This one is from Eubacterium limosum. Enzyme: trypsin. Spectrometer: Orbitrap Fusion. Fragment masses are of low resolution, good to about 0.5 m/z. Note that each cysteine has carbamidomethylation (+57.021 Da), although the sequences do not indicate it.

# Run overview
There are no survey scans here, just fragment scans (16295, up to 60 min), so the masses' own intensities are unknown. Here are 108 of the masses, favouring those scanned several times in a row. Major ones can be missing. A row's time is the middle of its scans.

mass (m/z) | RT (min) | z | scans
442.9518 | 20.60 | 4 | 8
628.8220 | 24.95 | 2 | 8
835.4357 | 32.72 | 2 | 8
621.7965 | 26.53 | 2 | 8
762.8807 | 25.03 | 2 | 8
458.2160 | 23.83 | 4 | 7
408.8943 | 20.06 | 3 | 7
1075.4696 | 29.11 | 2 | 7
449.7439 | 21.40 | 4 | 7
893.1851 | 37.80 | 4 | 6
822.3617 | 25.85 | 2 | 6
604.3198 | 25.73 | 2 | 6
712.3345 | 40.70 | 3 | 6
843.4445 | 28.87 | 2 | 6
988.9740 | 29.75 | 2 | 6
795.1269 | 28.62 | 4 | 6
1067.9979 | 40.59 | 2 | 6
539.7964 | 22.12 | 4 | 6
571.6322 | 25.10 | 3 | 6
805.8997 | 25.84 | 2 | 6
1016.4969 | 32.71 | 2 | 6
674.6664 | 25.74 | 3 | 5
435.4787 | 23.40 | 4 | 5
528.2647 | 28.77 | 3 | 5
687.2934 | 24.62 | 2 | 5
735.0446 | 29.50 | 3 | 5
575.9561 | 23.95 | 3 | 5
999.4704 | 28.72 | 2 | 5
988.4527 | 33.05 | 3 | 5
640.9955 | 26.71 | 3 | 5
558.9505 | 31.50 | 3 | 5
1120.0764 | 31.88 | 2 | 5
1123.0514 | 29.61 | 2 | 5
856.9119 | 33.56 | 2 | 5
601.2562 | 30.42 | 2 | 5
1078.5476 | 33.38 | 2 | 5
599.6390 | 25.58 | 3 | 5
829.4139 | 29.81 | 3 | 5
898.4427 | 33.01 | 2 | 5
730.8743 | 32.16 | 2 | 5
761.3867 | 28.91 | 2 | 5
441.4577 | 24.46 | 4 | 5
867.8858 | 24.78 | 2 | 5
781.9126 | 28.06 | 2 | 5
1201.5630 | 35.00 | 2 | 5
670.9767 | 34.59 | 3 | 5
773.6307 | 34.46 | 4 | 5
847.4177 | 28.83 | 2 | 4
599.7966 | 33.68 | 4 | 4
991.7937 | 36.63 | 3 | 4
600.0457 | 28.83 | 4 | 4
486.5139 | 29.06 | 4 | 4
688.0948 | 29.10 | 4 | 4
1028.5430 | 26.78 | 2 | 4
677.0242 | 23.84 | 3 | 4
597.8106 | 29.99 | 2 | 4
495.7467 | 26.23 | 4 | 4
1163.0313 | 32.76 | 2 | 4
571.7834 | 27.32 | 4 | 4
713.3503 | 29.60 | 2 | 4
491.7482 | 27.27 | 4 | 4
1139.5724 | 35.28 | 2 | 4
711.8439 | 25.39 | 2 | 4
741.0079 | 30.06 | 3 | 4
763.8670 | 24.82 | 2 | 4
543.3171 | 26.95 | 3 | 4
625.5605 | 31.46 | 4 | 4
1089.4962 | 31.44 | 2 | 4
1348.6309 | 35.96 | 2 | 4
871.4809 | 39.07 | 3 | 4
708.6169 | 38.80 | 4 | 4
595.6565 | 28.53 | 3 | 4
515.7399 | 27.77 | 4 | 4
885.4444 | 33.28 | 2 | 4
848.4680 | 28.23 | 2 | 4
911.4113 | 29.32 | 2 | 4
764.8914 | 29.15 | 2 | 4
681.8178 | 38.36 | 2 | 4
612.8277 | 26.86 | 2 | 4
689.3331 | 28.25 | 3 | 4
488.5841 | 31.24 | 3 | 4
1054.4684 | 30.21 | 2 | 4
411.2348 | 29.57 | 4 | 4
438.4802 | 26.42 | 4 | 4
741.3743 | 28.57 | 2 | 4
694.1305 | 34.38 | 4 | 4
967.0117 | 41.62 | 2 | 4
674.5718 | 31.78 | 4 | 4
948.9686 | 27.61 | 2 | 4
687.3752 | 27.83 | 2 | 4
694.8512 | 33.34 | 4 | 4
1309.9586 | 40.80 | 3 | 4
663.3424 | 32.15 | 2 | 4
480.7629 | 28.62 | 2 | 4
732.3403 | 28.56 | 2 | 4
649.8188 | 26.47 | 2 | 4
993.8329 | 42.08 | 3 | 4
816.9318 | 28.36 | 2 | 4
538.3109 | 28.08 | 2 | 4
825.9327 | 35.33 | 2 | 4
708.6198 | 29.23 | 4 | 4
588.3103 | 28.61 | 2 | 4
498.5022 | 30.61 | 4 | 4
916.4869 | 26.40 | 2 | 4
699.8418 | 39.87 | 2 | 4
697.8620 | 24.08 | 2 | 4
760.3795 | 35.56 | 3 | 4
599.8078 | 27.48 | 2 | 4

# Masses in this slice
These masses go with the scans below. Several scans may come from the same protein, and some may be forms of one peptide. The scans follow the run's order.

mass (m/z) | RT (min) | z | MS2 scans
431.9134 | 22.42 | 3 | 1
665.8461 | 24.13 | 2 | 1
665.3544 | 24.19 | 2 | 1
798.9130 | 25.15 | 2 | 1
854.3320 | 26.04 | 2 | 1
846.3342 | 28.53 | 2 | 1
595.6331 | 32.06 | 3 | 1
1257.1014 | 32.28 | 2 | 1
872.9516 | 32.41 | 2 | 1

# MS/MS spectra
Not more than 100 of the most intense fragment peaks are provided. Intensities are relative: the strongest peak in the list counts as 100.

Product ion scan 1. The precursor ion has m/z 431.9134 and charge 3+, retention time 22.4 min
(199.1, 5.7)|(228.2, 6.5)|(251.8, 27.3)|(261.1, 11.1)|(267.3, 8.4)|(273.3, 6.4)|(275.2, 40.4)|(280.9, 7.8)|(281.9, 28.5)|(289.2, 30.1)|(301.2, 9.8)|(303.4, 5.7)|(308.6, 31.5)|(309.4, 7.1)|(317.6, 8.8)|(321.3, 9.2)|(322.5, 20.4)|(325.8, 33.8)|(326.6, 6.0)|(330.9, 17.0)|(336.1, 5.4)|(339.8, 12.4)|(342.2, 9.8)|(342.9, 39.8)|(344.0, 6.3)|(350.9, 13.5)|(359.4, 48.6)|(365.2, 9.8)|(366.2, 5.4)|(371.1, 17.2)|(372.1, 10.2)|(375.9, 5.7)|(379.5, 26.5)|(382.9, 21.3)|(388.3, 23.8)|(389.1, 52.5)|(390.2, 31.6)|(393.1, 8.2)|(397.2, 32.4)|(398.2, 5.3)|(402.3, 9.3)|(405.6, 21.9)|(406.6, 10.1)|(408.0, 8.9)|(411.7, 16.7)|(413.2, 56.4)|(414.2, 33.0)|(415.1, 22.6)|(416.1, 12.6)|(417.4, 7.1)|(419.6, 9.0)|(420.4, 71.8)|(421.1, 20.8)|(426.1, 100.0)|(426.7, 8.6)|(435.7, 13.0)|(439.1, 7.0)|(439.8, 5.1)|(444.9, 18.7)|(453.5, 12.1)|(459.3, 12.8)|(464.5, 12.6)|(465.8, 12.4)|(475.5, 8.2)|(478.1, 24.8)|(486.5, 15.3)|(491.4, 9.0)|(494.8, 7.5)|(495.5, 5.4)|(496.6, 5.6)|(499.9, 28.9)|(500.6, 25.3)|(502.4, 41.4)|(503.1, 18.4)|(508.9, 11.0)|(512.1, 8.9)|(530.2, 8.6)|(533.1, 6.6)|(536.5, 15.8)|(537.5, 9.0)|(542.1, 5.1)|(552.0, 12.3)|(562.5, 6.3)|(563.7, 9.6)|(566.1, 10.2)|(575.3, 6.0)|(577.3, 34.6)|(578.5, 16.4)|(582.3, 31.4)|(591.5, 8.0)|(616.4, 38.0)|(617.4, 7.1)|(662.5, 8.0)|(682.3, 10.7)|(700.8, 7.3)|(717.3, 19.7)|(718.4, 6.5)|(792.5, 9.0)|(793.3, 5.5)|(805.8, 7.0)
Annotation: 261.1 y2+, 389.1 y3+, 502.4 y4+, 616.4 y5+, 308.6 y5++, 717.3 y6+, 359.4 y6++, 228.2 b2+, 365.2 b3+, 478.1 b4+, 577.3 b5+, 289.2 b5++, 339.8 b6++, 792.5 b7+, 397.2 b7++, 453.5 b8++, 426.1 precursor-H2O+++, 578.5 b5+ isotope, 617.4 y5+ isotope, 718.4 y6+ isotope, 793.3 b7+ isotope
Rank 1: LNHLVTNIQNK [confident]
From: FAD/NAD(P)-binding oxidoreductase (B2M23_13990, A0AAC9QVW7)

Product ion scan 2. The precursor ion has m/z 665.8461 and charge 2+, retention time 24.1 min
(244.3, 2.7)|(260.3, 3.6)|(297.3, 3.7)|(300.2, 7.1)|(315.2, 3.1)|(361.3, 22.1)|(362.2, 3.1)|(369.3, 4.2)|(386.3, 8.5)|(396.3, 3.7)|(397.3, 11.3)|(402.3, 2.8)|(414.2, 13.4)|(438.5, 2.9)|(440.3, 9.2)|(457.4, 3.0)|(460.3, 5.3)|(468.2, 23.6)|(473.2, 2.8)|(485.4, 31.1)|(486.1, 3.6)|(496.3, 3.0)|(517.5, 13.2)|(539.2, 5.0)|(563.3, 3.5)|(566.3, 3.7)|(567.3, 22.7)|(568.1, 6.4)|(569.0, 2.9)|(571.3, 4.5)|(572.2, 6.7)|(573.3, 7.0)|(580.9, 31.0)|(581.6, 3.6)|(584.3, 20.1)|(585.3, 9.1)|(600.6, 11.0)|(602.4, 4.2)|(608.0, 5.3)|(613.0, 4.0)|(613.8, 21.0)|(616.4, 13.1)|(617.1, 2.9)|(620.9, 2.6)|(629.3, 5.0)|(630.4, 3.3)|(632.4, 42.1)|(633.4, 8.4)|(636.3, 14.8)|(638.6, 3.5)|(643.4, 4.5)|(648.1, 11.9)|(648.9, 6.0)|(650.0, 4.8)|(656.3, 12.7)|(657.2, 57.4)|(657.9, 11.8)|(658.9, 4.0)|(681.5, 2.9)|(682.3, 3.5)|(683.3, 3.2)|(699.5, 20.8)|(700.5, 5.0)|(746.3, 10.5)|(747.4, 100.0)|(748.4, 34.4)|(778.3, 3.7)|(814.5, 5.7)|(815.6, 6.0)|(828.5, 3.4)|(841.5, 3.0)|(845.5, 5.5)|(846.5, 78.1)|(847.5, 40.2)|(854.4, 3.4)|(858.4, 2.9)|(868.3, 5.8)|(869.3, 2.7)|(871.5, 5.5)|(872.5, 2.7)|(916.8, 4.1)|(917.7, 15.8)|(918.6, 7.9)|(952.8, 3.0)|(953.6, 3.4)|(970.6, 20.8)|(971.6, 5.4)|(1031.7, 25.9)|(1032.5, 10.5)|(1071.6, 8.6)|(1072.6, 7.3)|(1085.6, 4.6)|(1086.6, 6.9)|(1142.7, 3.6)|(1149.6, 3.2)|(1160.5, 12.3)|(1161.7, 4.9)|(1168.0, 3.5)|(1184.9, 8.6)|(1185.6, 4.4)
Annotation: 260.3 y2+, 361.3 y3+, 460.3 y4+, 517.5 y5+, 632.4 y6+, 747.4 y7+, 846.5 y8+, 917.7 y9+, 1031.7 y10+, 1160.5 y11+, 580.9 y11++, 616.4 y12++, 300.2 b3+, 414.2 b4+, 485.4 b5+, 584.3 b6+, 699.5 b7+, 814.5 b8+, 871.5 b9+, 970.6 b10+, 1071.6 b11+, 828.5 y8-H2O+, 1142.7 y11-H2O+, 396.3 b4-H2O+, 397.3 b4-NH3+, 468.2 b5-NH3+, 566.3 b6-H2O+, 567.3 b6-NH3+, 681.5 b7-H2O+, 682.3 b7-NH3+, 854.4 b9-NH3+, 953.6 b10-NH3+, 386.3 a4+, 457.4 a5+, 657.2 precursor-H2O++, 362.2 y3+ isotope, 568.1 b6-NH3+ isotope, 585.3 b6+ isotope, 633.4 y6+ isotope, 700.5 b7+ isotope, 748.4 y7+ isotope, 847.5 y8+ isotope, 872.5 b9+ isotope, 918.6 y9+ isotope, 971.6 b10+ isotope, 1032.5 y10+ isotope, 1072.6 b11+ isotope, 1161.7 y11+ isotope
Rank 1: VAENAVDN[+0.9840]GVTLK [confident]
From: FAD/NAD(P)-binding oxidoreductase (B2M23_13990, A0AAC9QVW7)

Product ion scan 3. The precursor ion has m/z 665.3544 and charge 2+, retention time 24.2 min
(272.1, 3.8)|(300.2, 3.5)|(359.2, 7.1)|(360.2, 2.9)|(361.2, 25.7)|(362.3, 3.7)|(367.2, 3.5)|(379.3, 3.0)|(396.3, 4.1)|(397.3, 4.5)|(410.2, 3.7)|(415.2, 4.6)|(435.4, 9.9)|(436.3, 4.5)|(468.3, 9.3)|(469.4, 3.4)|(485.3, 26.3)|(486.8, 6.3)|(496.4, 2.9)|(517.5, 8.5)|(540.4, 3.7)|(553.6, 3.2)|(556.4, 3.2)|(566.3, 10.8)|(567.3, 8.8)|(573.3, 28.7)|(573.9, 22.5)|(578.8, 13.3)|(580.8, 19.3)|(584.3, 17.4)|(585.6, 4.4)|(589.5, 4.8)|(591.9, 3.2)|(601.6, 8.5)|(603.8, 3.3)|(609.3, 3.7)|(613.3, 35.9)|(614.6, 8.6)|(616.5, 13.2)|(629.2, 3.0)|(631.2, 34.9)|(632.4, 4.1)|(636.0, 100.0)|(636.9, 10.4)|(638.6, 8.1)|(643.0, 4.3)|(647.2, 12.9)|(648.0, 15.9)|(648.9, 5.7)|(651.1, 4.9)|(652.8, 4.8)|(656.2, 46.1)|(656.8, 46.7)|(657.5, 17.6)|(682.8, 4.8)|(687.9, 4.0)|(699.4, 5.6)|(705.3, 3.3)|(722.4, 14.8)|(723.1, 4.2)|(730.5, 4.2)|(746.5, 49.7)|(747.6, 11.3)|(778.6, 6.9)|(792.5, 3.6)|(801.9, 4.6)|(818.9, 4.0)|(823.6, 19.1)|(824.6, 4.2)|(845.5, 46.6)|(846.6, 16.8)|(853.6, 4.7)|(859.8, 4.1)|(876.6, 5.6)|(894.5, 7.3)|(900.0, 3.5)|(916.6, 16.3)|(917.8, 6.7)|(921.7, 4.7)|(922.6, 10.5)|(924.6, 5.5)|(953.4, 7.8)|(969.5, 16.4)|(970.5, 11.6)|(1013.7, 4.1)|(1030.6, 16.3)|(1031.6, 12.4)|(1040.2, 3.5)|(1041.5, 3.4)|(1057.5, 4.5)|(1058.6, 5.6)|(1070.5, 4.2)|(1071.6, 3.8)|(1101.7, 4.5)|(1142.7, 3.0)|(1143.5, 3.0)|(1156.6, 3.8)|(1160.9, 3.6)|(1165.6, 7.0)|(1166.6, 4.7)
Against scan 2, the neutral mass is about 0.98 Da lighter. Shared peaks include that scan's b3+, b5+, b6+, b7+, y3+, y5+ and y11++.
Annotation: 361.2 y3+, 517.5 y5+, 631.2 y6+, 746.5 y7+, 845.5 y8+, 916.6 y9+, 1030.6 y10+, 580.8 y11++, 300.2 b3+, 485.3 b5+, 584.3 b6+, 699.4 b7+, 969.5 b10+, 1070.5 b11+, 396.3 b4-H2O+, 397.3 b4-NH3+, 468.3 b5-NH3+, 566.3 b6-H2O+, 1165.6 b12-H2O+, 272.1 a3+, 656.8 precursor-H2O++, 362.3 y3+ isotope, 469.4 b5-NH3+ isotope, 632.4 y6+ isotope, 747.6 y7+ isotope, 846.6 y8+ isotope, 917.8 y9+ isotope, 970.5 b10+ isotope, 1031.6 y10+ isotope
Rank 1: VAENAVDNGVTLK [confident]
From: FAD/NAD(P)-binding oxidoreductase (B2M23_13990, A0AAC9QVW7)

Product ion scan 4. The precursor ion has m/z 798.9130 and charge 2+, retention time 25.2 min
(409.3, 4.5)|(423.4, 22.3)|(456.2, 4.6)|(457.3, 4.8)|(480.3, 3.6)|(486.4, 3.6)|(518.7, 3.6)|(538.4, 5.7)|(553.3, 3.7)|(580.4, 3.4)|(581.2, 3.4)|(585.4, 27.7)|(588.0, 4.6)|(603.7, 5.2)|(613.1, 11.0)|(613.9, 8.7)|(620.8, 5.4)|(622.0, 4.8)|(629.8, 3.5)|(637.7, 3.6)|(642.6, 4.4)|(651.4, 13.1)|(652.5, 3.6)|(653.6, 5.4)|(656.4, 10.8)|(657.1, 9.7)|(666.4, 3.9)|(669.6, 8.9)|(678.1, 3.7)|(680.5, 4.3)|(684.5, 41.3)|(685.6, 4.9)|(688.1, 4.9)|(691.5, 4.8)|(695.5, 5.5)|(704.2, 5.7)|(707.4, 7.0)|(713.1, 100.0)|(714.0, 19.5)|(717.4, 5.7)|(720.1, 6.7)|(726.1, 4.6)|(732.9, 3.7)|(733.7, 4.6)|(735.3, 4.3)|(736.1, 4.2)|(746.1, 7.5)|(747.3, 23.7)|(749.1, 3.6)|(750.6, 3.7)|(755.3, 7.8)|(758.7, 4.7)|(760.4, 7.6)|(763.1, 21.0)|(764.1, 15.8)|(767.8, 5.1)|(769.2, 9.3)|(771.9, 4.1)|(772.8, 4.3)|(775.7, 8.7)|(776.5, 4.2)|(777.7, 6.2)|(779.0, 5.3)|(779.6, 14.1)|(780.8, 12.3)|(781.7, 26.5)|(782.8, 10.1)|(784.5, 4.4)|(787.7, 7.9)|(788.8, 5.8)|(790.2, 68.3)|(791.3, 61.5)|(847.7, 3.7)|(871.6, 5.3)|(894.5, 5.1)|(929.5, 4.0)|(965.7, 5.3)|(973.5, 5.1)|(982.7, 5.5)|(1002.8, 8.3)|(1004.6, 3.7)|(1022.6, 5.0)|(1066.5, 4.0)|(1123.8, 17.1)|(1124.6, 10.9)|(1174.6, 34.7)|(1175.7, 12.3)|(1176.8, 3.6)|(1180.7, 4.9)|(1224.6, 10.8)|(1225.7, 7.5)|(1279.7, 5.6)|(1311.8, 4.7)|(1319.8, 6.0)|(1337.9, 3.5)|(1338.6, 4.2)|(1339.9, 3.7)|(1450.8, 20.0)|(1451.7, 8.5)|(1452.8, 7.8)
Annotation: 423.4 y3+, 538.4 y4+, 651.4 y5+, 779.6 y6+, 894.5 y7+, 1022.6 y8+, 1123.8 y9+, 1224.6 y10+, 613.1 y10++, 1311.8 y11+, 656.4 y11++, 713.1 y12++, 1174.6 b11+, 1337.9 b12+, 669.6 b12++, 1450.8 b13+, 1004.6 y8-H2O+, 456.2 b5-H2O+, 929.5 b9-NH3+, 1319.8 b12-H2O+, 790.2 precursor-H2O++, 652.5 y5+ isotope, 1124.6 y9+ isotope, 1175.7 b11+ isotope, 1225.7 y10+ isotope, 1451.7 b13+ isotope
Rank 1: GDISTTQDKLDYIK [confident]
From: FAD/NAD(P)-binding oxidoreductase (B2M23_13990, A0AAC9QVW7)

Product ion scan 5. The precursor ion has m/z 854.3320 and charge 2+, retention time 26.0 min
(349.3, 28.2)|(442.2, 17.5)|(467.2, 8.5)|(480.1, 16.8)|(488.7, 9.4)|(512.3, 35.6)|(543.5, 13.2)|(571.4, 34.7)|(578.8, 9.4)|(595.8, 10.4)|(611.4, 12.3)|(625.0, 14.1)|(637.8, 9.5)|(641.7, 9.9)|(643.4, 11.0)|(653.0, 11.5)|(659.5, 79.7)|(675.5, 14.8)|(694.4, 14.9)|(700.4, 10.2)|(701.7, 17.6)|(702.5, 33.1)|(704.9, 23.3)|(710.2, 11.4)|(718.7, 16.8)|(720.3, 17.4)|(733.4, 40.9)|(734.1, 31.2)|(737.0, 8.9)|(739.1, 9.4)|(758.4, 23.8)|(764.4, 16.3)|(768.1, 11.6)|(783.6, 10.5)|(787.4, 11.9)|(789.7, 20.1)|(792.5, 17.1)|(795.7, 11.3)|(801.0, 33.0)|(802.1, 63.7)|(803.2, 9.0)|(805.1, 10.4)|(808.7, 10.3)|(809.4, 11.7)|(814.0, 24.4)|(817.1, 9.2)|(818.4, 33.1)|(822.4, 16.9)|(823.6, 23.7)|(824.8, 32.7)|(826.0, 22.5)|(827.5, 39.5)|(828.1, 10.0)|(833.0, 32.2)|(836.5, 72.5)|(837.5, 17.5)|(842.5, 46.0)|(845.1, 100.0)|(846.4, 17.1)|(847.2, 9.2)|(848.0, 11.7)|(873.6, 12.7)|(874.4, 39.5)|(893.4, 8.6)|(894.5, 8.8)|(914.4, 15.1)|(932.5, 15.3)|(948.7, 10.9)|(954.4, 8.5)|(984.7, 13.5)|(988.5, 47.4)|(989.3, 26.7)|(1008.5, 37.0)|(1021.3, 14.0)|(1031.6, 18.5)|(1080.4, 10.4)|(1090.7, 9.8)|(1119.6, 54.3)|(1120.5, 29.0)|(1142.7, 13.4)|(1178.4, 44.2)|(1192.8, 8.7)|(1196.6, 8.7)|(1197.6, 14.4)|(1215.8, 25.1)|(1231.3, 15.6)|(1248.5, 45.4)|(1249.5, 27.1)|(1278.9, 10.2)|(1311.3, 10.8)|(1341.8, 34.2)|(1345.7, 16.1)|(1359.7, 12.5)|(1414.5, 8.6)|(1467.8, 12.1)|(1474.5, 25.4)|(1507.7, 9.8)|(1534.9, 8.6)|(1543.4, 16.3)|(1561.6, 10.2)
Annotation: 349.3 y3+, 512.3 y4+, 659.5 y5+, 758.4 y6+, 873.6 y7+, 988.5 y8+, 1119.6 y9+, 1248.5 y10+, 625.0 y10++, 704.9 y11++, 733.4 y12++, 720.3 b6+, 1196.6 b10+, 1359.7 b11+, 1561.6 b13+, 442.2 b4-H2O+, 571.4 b5-H2O+, 845.1 precursor-H2O++, 989.3 y8+ isotope, 1120.5 y9+ isotope, 1249.5 y10+ isotope
Rank 1: ELGCEMDDVM[+15.9949]YDSK [confident]
From: FAD/NAD(P)-binding oxidoreductase (B2M23_13990, A0AAC9QVW7)

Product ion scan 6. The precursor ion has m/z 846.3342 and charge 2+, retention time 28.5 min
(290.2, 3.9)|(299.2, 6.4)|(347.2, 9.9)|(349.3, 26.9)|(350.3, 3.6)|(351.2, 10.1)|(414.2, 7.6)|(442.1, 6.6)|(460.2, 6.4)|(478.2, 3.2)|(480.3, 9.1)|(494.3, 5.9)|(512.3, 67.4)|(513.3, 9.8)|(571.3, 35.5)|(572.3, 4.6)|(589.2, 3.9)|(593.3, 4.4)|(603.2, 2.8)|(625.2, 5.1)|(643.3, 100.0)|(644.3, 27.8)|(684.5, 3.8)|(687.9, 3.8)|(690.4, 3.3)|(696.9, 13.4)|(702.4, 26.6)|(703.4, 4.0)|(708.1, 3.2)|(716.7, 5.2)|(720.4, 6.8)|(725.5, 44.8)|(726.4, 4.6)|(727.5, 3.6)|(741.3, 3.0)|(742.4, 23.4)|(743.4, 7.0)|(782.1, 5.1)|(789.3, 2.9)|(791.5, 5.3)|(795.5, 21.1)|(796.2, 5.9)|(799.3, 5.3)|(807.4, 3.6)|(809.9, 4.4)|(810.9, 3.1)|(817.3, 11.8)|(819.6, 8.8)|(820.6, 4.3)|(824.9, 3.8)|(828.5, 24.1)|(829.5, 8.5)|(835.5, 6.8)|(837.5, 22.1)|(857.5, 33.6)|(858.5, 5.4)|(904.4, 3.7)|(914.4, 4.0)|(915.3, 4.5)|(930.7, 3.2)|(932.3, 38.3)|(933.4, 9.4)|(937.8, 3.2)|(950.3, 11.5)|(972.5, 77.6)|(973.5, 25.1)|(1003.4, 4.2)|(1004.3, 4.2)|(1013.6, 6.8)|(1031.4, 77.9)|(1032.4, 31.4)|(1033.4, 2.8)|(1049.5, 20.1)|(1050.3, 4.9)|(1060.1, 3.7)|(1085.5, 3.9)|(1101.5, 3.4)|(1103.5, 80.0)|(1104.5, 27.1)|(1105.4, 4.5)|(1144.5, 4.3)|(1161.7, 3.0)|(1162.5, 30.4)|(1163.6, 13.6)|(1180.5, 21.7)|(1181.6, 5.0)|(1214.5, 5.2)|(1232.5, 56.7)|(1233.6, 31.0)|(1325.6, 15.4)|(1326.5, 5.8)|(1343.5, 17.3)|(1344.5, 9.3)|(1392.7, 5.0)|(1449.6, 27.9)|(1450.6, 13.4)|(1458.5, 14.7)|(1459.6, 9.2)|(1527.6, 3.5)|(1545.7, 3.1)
Compared with scan 5, this peptide measures about 16.00 Da lighter. Shared peaks include that scan's b6+, y3+ and y4+. Moved by the same mass: scan 5's b10+ to 1180.5, b11+ to 1343.5, y5+ to 643.3, y6+ to 742.4, y7+ to 857.5.
Annotation: 349.3 y3+, 512.3 y4+, 643.3 y5+, 742.4 y6+, 857.5 y7+, 972.5 y8+, 1103.5 y9+, 1232.5 y10+, 1392.7 y11+, 696.9 y11++, 1449.6 y12+, 725.5 y12++, 782.1 y13++, 460.2 b4+, 589.2 b5+, 720.4 b6+, 835.5 b7+, 950.3 b8+, 1049.5 b9+, 1180.5 b10+, 1343.5 b11+, 1458.5 b12+, 494.3 y4-H2O+, 1085.5 y9-H2O+, 1214.5 y10-H2O+, 571.3 b5-H2O+, 702.4 b6-H2O+, 817.3 b7-H2O+, 932.3 b8-H2O+, 1031.4 b9-H2O+, 1162.5 b10-H2O+, 1325.6 b11-H2O+, 1527.6 b13-H2O+, 807.4 a7+, 837.5 precursor-H2O++, 350.3 y3+ isotope, 513.3 y4+ isotope, 572.3 b5-H2O+ isotope, 644.3 y5+ isotope, 703.4 b6-H2O+ isotope, 743.4 y6+ isotope, 858.5 y7+ isotope, 933.4 b8-H2O+ isotope, 973.5 y8+ isotope, 1032.4 b9-H2O+ isotope, 1050.3 b9+ isotope, 1104.5 y9+ isotope, 1163.6 b10-H2O+ isotope, 1181.6 b10+ isotope, 1233.6 y10+ isotope, 1326.5 b11-H2O+ isotope, 1344.5 b11+ isotope, 1450.6 y12+ isotope, 1459.6 b12+ isotope
Rank 1: ELGCEMDDVMYDSK [confident]
From: FAD/NAD(P)-binding oxidoreductase (B2M23_13990, A0AAC9QVW7)

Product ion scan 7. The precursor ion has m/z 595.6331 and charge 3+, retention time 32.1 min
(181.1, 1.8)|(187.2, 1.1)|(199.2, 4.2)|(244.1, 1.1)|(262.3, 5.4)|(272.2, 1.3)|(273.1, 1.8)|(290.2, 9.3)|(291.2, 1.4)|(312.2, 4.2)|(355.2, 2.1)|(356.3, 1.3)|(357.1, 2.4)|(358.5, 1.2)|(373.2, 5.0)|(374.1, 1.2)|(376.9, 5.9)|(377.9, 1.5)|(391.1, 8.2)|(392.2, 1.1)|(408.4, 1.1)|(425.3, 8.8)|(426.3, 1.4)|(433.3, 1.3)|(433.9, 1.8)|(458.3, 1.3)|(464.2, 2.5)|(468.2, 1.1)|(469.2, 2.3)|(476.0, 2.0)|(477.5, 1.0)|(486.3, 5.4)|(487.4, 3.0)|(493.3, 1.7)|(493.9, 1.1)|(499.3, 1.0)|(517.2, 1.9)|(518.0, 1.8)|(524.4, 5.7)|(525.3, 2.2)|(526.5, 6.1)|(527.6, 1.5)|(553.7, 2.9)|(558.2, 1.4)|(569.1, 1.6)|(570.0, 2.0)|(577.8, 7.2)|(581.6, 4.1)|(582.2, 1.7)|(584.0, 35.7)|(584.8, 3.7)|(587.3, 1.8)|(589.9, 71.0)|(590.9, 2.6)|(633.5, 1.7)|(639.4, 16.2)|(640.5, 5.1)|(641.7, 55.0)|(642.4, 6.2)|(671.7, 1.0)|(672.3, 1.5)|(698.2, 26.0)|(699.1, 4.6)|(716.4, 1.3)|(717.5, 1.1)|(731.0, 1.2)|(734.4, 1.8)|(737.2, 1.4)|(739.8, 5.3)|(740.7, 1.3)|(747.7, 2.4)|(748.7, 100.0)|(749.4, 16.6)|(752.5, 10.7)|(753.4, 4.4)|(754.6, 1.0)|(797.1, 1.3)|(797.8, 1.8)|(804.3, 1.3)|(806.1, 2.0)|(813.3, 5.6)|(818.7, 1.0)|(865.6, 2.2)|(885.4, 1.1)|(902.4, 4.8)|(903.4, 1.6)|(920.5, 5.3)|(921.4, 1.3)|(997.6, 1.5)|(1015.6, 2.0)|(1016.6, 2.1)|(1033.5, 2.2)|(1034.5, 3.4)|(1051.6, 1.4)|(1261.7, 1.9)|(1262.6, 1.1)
Annotation: 312.2 y2+, 425.3 y3+, 524.4 y4+, 639.4 y5+, 752.5 y6+, 376.9 y6++, 865.6 y7+, 526.5 y9++, 641.7 y11++, 698.2 y12++, 748.7 y13++, 813.3 y14++, 290.2 b2+, 391.1 b3+, 920.5 b8+, 1033.5 b9+, 806.1 b14++, 373.2 b3-H2O+, 486.3 b4-H2O+, 902.4 b8-H2O+, 589.9 precursor-H2O+++, 374.1 b3-H2O+ isotope, 392.2 b3+ isotope, 426.3 y3+ isotope, 525.3 y4+ isotope, 640.5 y5+ isotope, 753.4 y6+ isotope, 903.4 b8-H2O+ isotope, 921.4 b8+ isotope
Rank 1: CETITEGEILDVIHR [confident]
From: FAD/NAD(P)-binding oxidoreductase (B2M23_13990, A0AAC9QVW7)

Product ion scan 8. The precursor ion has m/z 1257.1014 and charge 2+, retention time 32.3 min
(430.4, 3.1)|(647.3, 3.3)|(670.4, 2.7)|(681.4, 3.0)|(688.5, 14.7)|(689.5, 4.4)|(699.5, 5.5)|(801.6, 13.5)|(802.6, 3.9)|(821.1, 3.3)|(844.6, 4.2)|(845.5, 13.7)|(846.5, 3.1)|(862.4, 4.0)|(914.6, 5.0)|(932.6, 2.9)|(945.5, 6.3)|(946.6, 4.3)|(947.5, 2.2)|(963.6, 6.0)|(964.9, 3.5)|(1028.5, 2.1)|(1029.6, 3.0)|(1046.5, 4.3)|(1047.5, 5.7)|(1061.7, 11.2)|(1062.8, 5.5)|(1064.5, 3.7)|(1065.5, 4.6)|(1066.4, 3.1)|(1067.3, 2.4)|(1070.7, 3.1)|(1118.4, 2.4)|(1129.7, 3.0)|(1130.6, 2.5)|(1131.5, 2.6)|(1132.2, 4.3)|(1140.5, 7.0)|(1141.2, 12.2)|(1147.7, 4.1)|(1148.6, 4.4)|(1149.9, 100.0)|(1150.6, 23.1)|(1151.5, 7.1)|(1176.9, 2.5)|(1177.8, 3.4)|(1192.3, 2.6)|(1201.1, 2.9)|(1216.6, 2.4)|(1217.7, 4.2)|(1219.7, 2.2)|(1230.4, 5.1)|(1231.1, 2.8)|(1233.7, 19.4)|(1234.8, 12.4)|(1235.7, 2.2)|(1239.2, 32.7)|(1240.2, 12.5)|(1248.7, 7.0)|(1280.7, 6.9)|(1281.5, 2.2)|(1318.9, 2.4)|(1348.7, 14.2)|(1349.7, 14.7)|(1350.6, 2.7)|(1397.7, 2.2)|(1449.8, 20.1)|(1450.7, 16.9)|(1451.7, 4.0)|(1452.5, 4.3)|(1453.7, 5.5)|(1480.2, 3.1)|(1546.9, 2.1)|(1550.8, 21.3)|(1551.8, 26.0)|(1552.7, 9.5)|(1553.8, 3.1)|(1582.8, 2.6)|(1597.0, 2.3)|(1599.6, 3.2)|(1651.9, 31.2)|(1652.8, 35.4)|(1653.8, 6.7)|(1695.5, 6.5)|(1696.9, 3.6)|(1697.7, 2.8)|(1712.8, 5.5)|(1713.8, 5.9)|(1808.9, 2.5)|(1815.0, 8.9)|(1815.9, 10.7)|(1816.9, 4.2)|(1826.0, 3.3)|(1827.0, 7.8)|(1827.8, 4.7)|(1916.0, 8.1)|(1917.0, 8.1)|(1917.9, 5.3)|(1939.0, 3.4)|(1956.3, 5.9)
Annotation: 430.4 y4+, 688.5 y6+, 801.6 y7+, 914.6 y8+, 1061.7 y9+, 1233.7 y11+, 1348.7 y12+, 1449.8 y13+, 1550.8 y14+, 1651.9 y15+, 1815.0 y16+, 1916.0 y17+, 1149.9 y21++, 699.5 b7+, 862.4 b8+, 963.6 b9+, 1064.5 b10+, 1280.7 b12+, 1712.8 b16+, 1826.0 b17+, 670.4 y6-H2O+, 681.4 b7-H2O+, 844.6 b8-H2O+, 845.5 b8-NH3+, 945.5 b9-H2O+, 1046.5 b10-H2O+, 1047.5 b10-NH3+, 1147.7 b11-H2O+, 1148.6 b11-NH3+, 1808.9 b17-NH3+, 689.5 y6+ isotope, 802.6 y7+ isotope, 846.5 b8-NH3+ isotope, 1062.8 y9+ isotope, 1234.8 y11+ isotope, 1281.5 b12+ isotope, 1349.7 y12+ isotope, 1450.7 y13+ isotope, 1652.8 y15+ isotope, 1713.8 b16+ isotope, 1815.9 y16+ isotope, 1917.0 y17+ isotope
Rank 1: NTPVADTYTTTDGDFIIEESPVK [confident]
From: FAD/NAD(P)-binding oxidoreductase (B2M23_13990, A0AAC9QVW7)

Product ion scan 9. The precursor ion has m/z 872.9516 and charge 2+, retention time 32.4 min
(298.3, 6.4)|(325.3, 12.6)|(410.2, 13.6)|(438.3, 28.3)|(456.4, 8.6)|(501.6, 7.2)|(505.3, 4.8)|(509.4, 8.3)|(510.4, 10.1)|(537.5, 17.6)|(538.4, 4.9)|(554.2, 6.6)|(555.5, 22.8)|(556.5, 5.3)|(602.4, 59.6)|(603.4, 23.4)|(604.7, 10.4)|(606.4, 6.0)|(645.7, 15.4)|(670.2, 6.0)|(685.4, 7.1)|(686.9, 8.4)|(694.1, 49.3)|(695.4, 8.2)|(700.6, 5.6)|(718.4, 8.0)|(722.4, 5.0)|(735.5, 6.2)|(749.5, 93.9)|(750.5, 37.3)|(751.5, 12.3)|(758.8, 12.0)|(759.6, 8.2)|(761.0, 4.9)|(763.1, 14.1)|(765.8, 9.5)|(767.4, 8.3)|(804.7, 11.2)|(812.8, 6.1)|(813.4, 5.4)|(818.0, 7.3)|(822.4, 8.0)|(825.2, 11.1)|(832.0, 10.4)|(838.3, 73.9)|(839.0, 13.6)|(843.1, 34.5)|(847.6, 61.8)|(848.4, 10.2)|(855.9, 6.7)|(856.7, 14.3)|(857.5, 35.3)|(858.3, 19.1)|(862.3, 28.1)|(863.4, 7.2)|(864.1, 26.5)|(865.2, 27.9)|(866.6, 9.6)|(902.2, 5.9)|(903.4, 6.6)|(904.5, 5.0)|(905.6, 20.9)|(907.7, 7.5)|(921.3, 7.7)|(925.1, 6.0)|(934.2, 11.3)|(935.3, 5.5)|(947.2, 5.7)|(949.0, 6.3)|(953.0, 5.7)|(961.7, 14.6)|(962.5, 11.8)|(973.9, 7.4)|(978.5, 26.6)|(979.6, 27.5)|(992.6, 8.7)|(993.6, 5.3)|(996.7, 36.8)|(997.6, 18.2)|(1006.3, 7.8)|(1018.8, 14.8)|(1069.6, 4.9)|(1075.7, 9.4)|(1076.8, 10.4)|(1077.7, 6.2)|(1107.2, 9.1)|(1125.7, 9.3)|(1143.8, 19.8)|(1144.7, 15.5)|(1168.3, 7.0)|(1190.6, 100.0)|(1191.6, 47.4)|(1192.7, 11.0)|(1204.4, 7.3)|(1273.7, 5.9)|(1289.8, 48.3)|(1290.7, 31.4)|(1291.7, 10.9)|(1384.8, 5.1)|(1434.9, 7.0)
Annotation: 505.3 y4+, 602.4 y5+, 749.5 y6+, 961.7 y8+, 1075.7 y9+, 1190.6 y10+, 1289.8 y11+, 645.7 y11++, 456.4 b5+, 555.5 b6+, 996.7 b10+, 1143.8 b11+, 1384.8 y12-H2O+, 325.3 b4-H2O+, 438.3 b5-H2O+, 537.5 b6-H2O+, 767.4 b8-NH3+, 866.6 b9-NH3+, 979.6 b10-NH3+, 1125.7 b11-H2O+, 864.1 precursor-H2O++, 556.5 b6+ isotope, 603.4 y5+ isotope, 750.5 y6+ isotope, 997.6 b10+ isotope, 1144.7 b11+ isotope, 1191.6 y10+ isotope, 1290.7 y11+ isotope
Rank 1: EVGGLVN[+0.9840]NVIFPCPTK [likely]; EVGGLVNN[+0.9840]VIFPCPTK [unlikely]
The site of the modification is ambiguous.
From: FAD/NAD(P)-binding oxidoreductase (B2M23_13990, A0AAC9QVW7)

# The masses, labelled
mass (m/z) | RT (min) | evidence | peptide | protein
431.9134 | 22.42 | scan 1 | LNHLVTNIQNK | FAD/NAD(P)-binding oxidoreductase (A0AAC9QVW7)
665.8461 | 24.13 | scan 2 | VAENAVDN[+0.9840]GVTLK | FAD/NAD(P)-binding oxidoreductase (A0AAC9QVW7)
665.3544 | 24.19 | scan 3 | VAENAVDNGVTLK | FAD/NAD(P)-binding oxidoreductase (A0AAC9QVW7)
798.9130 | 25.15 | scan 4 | GDISTTQDKLDYIK | FAD/NAD(P)-binding oxidoreductase (A0AAC9QVW7)
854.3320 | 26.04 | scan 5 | ELGCEMDDVM[+15.9949]YDSK | FAD/NAD(P)-binding oxidoreductase (A0AAC9QVW7)
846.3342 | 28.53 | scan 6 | ELGCEMDDVMYDSK | FAD/NAD(P)-binding oxidoreductase (A0AAC9QVW7)
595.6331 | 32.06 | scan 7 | CETITEGEILDVIHR | FAD/NAD(P)-binding oxidoreductase (A0AAC9QVW7)
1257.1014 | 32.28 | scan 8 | NTPVADTYTTTDGDFIIEESPVK | FAD/NAD(P)-binding oxidoreductase (A0AAC9QVW7)
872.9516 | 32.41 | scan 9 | EVGGLVN[+0.9840]NVIFPCPTK (site uncertain) | FAD/NAD(P)-binding oxidoreductase (A0AAC9QVW7)

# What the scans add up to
- Scans 1, 2, 3, 4, 5, 6, 7, 8 and 9: 7 peptides of FAD/NAD(P)-binding oxidoreductase (B2M23_13990, A0AAC9QVW7). These scans cover residues 155-178, 231-246, 273-286, 312-334, 414-428 and 465-478 of its 495 residues.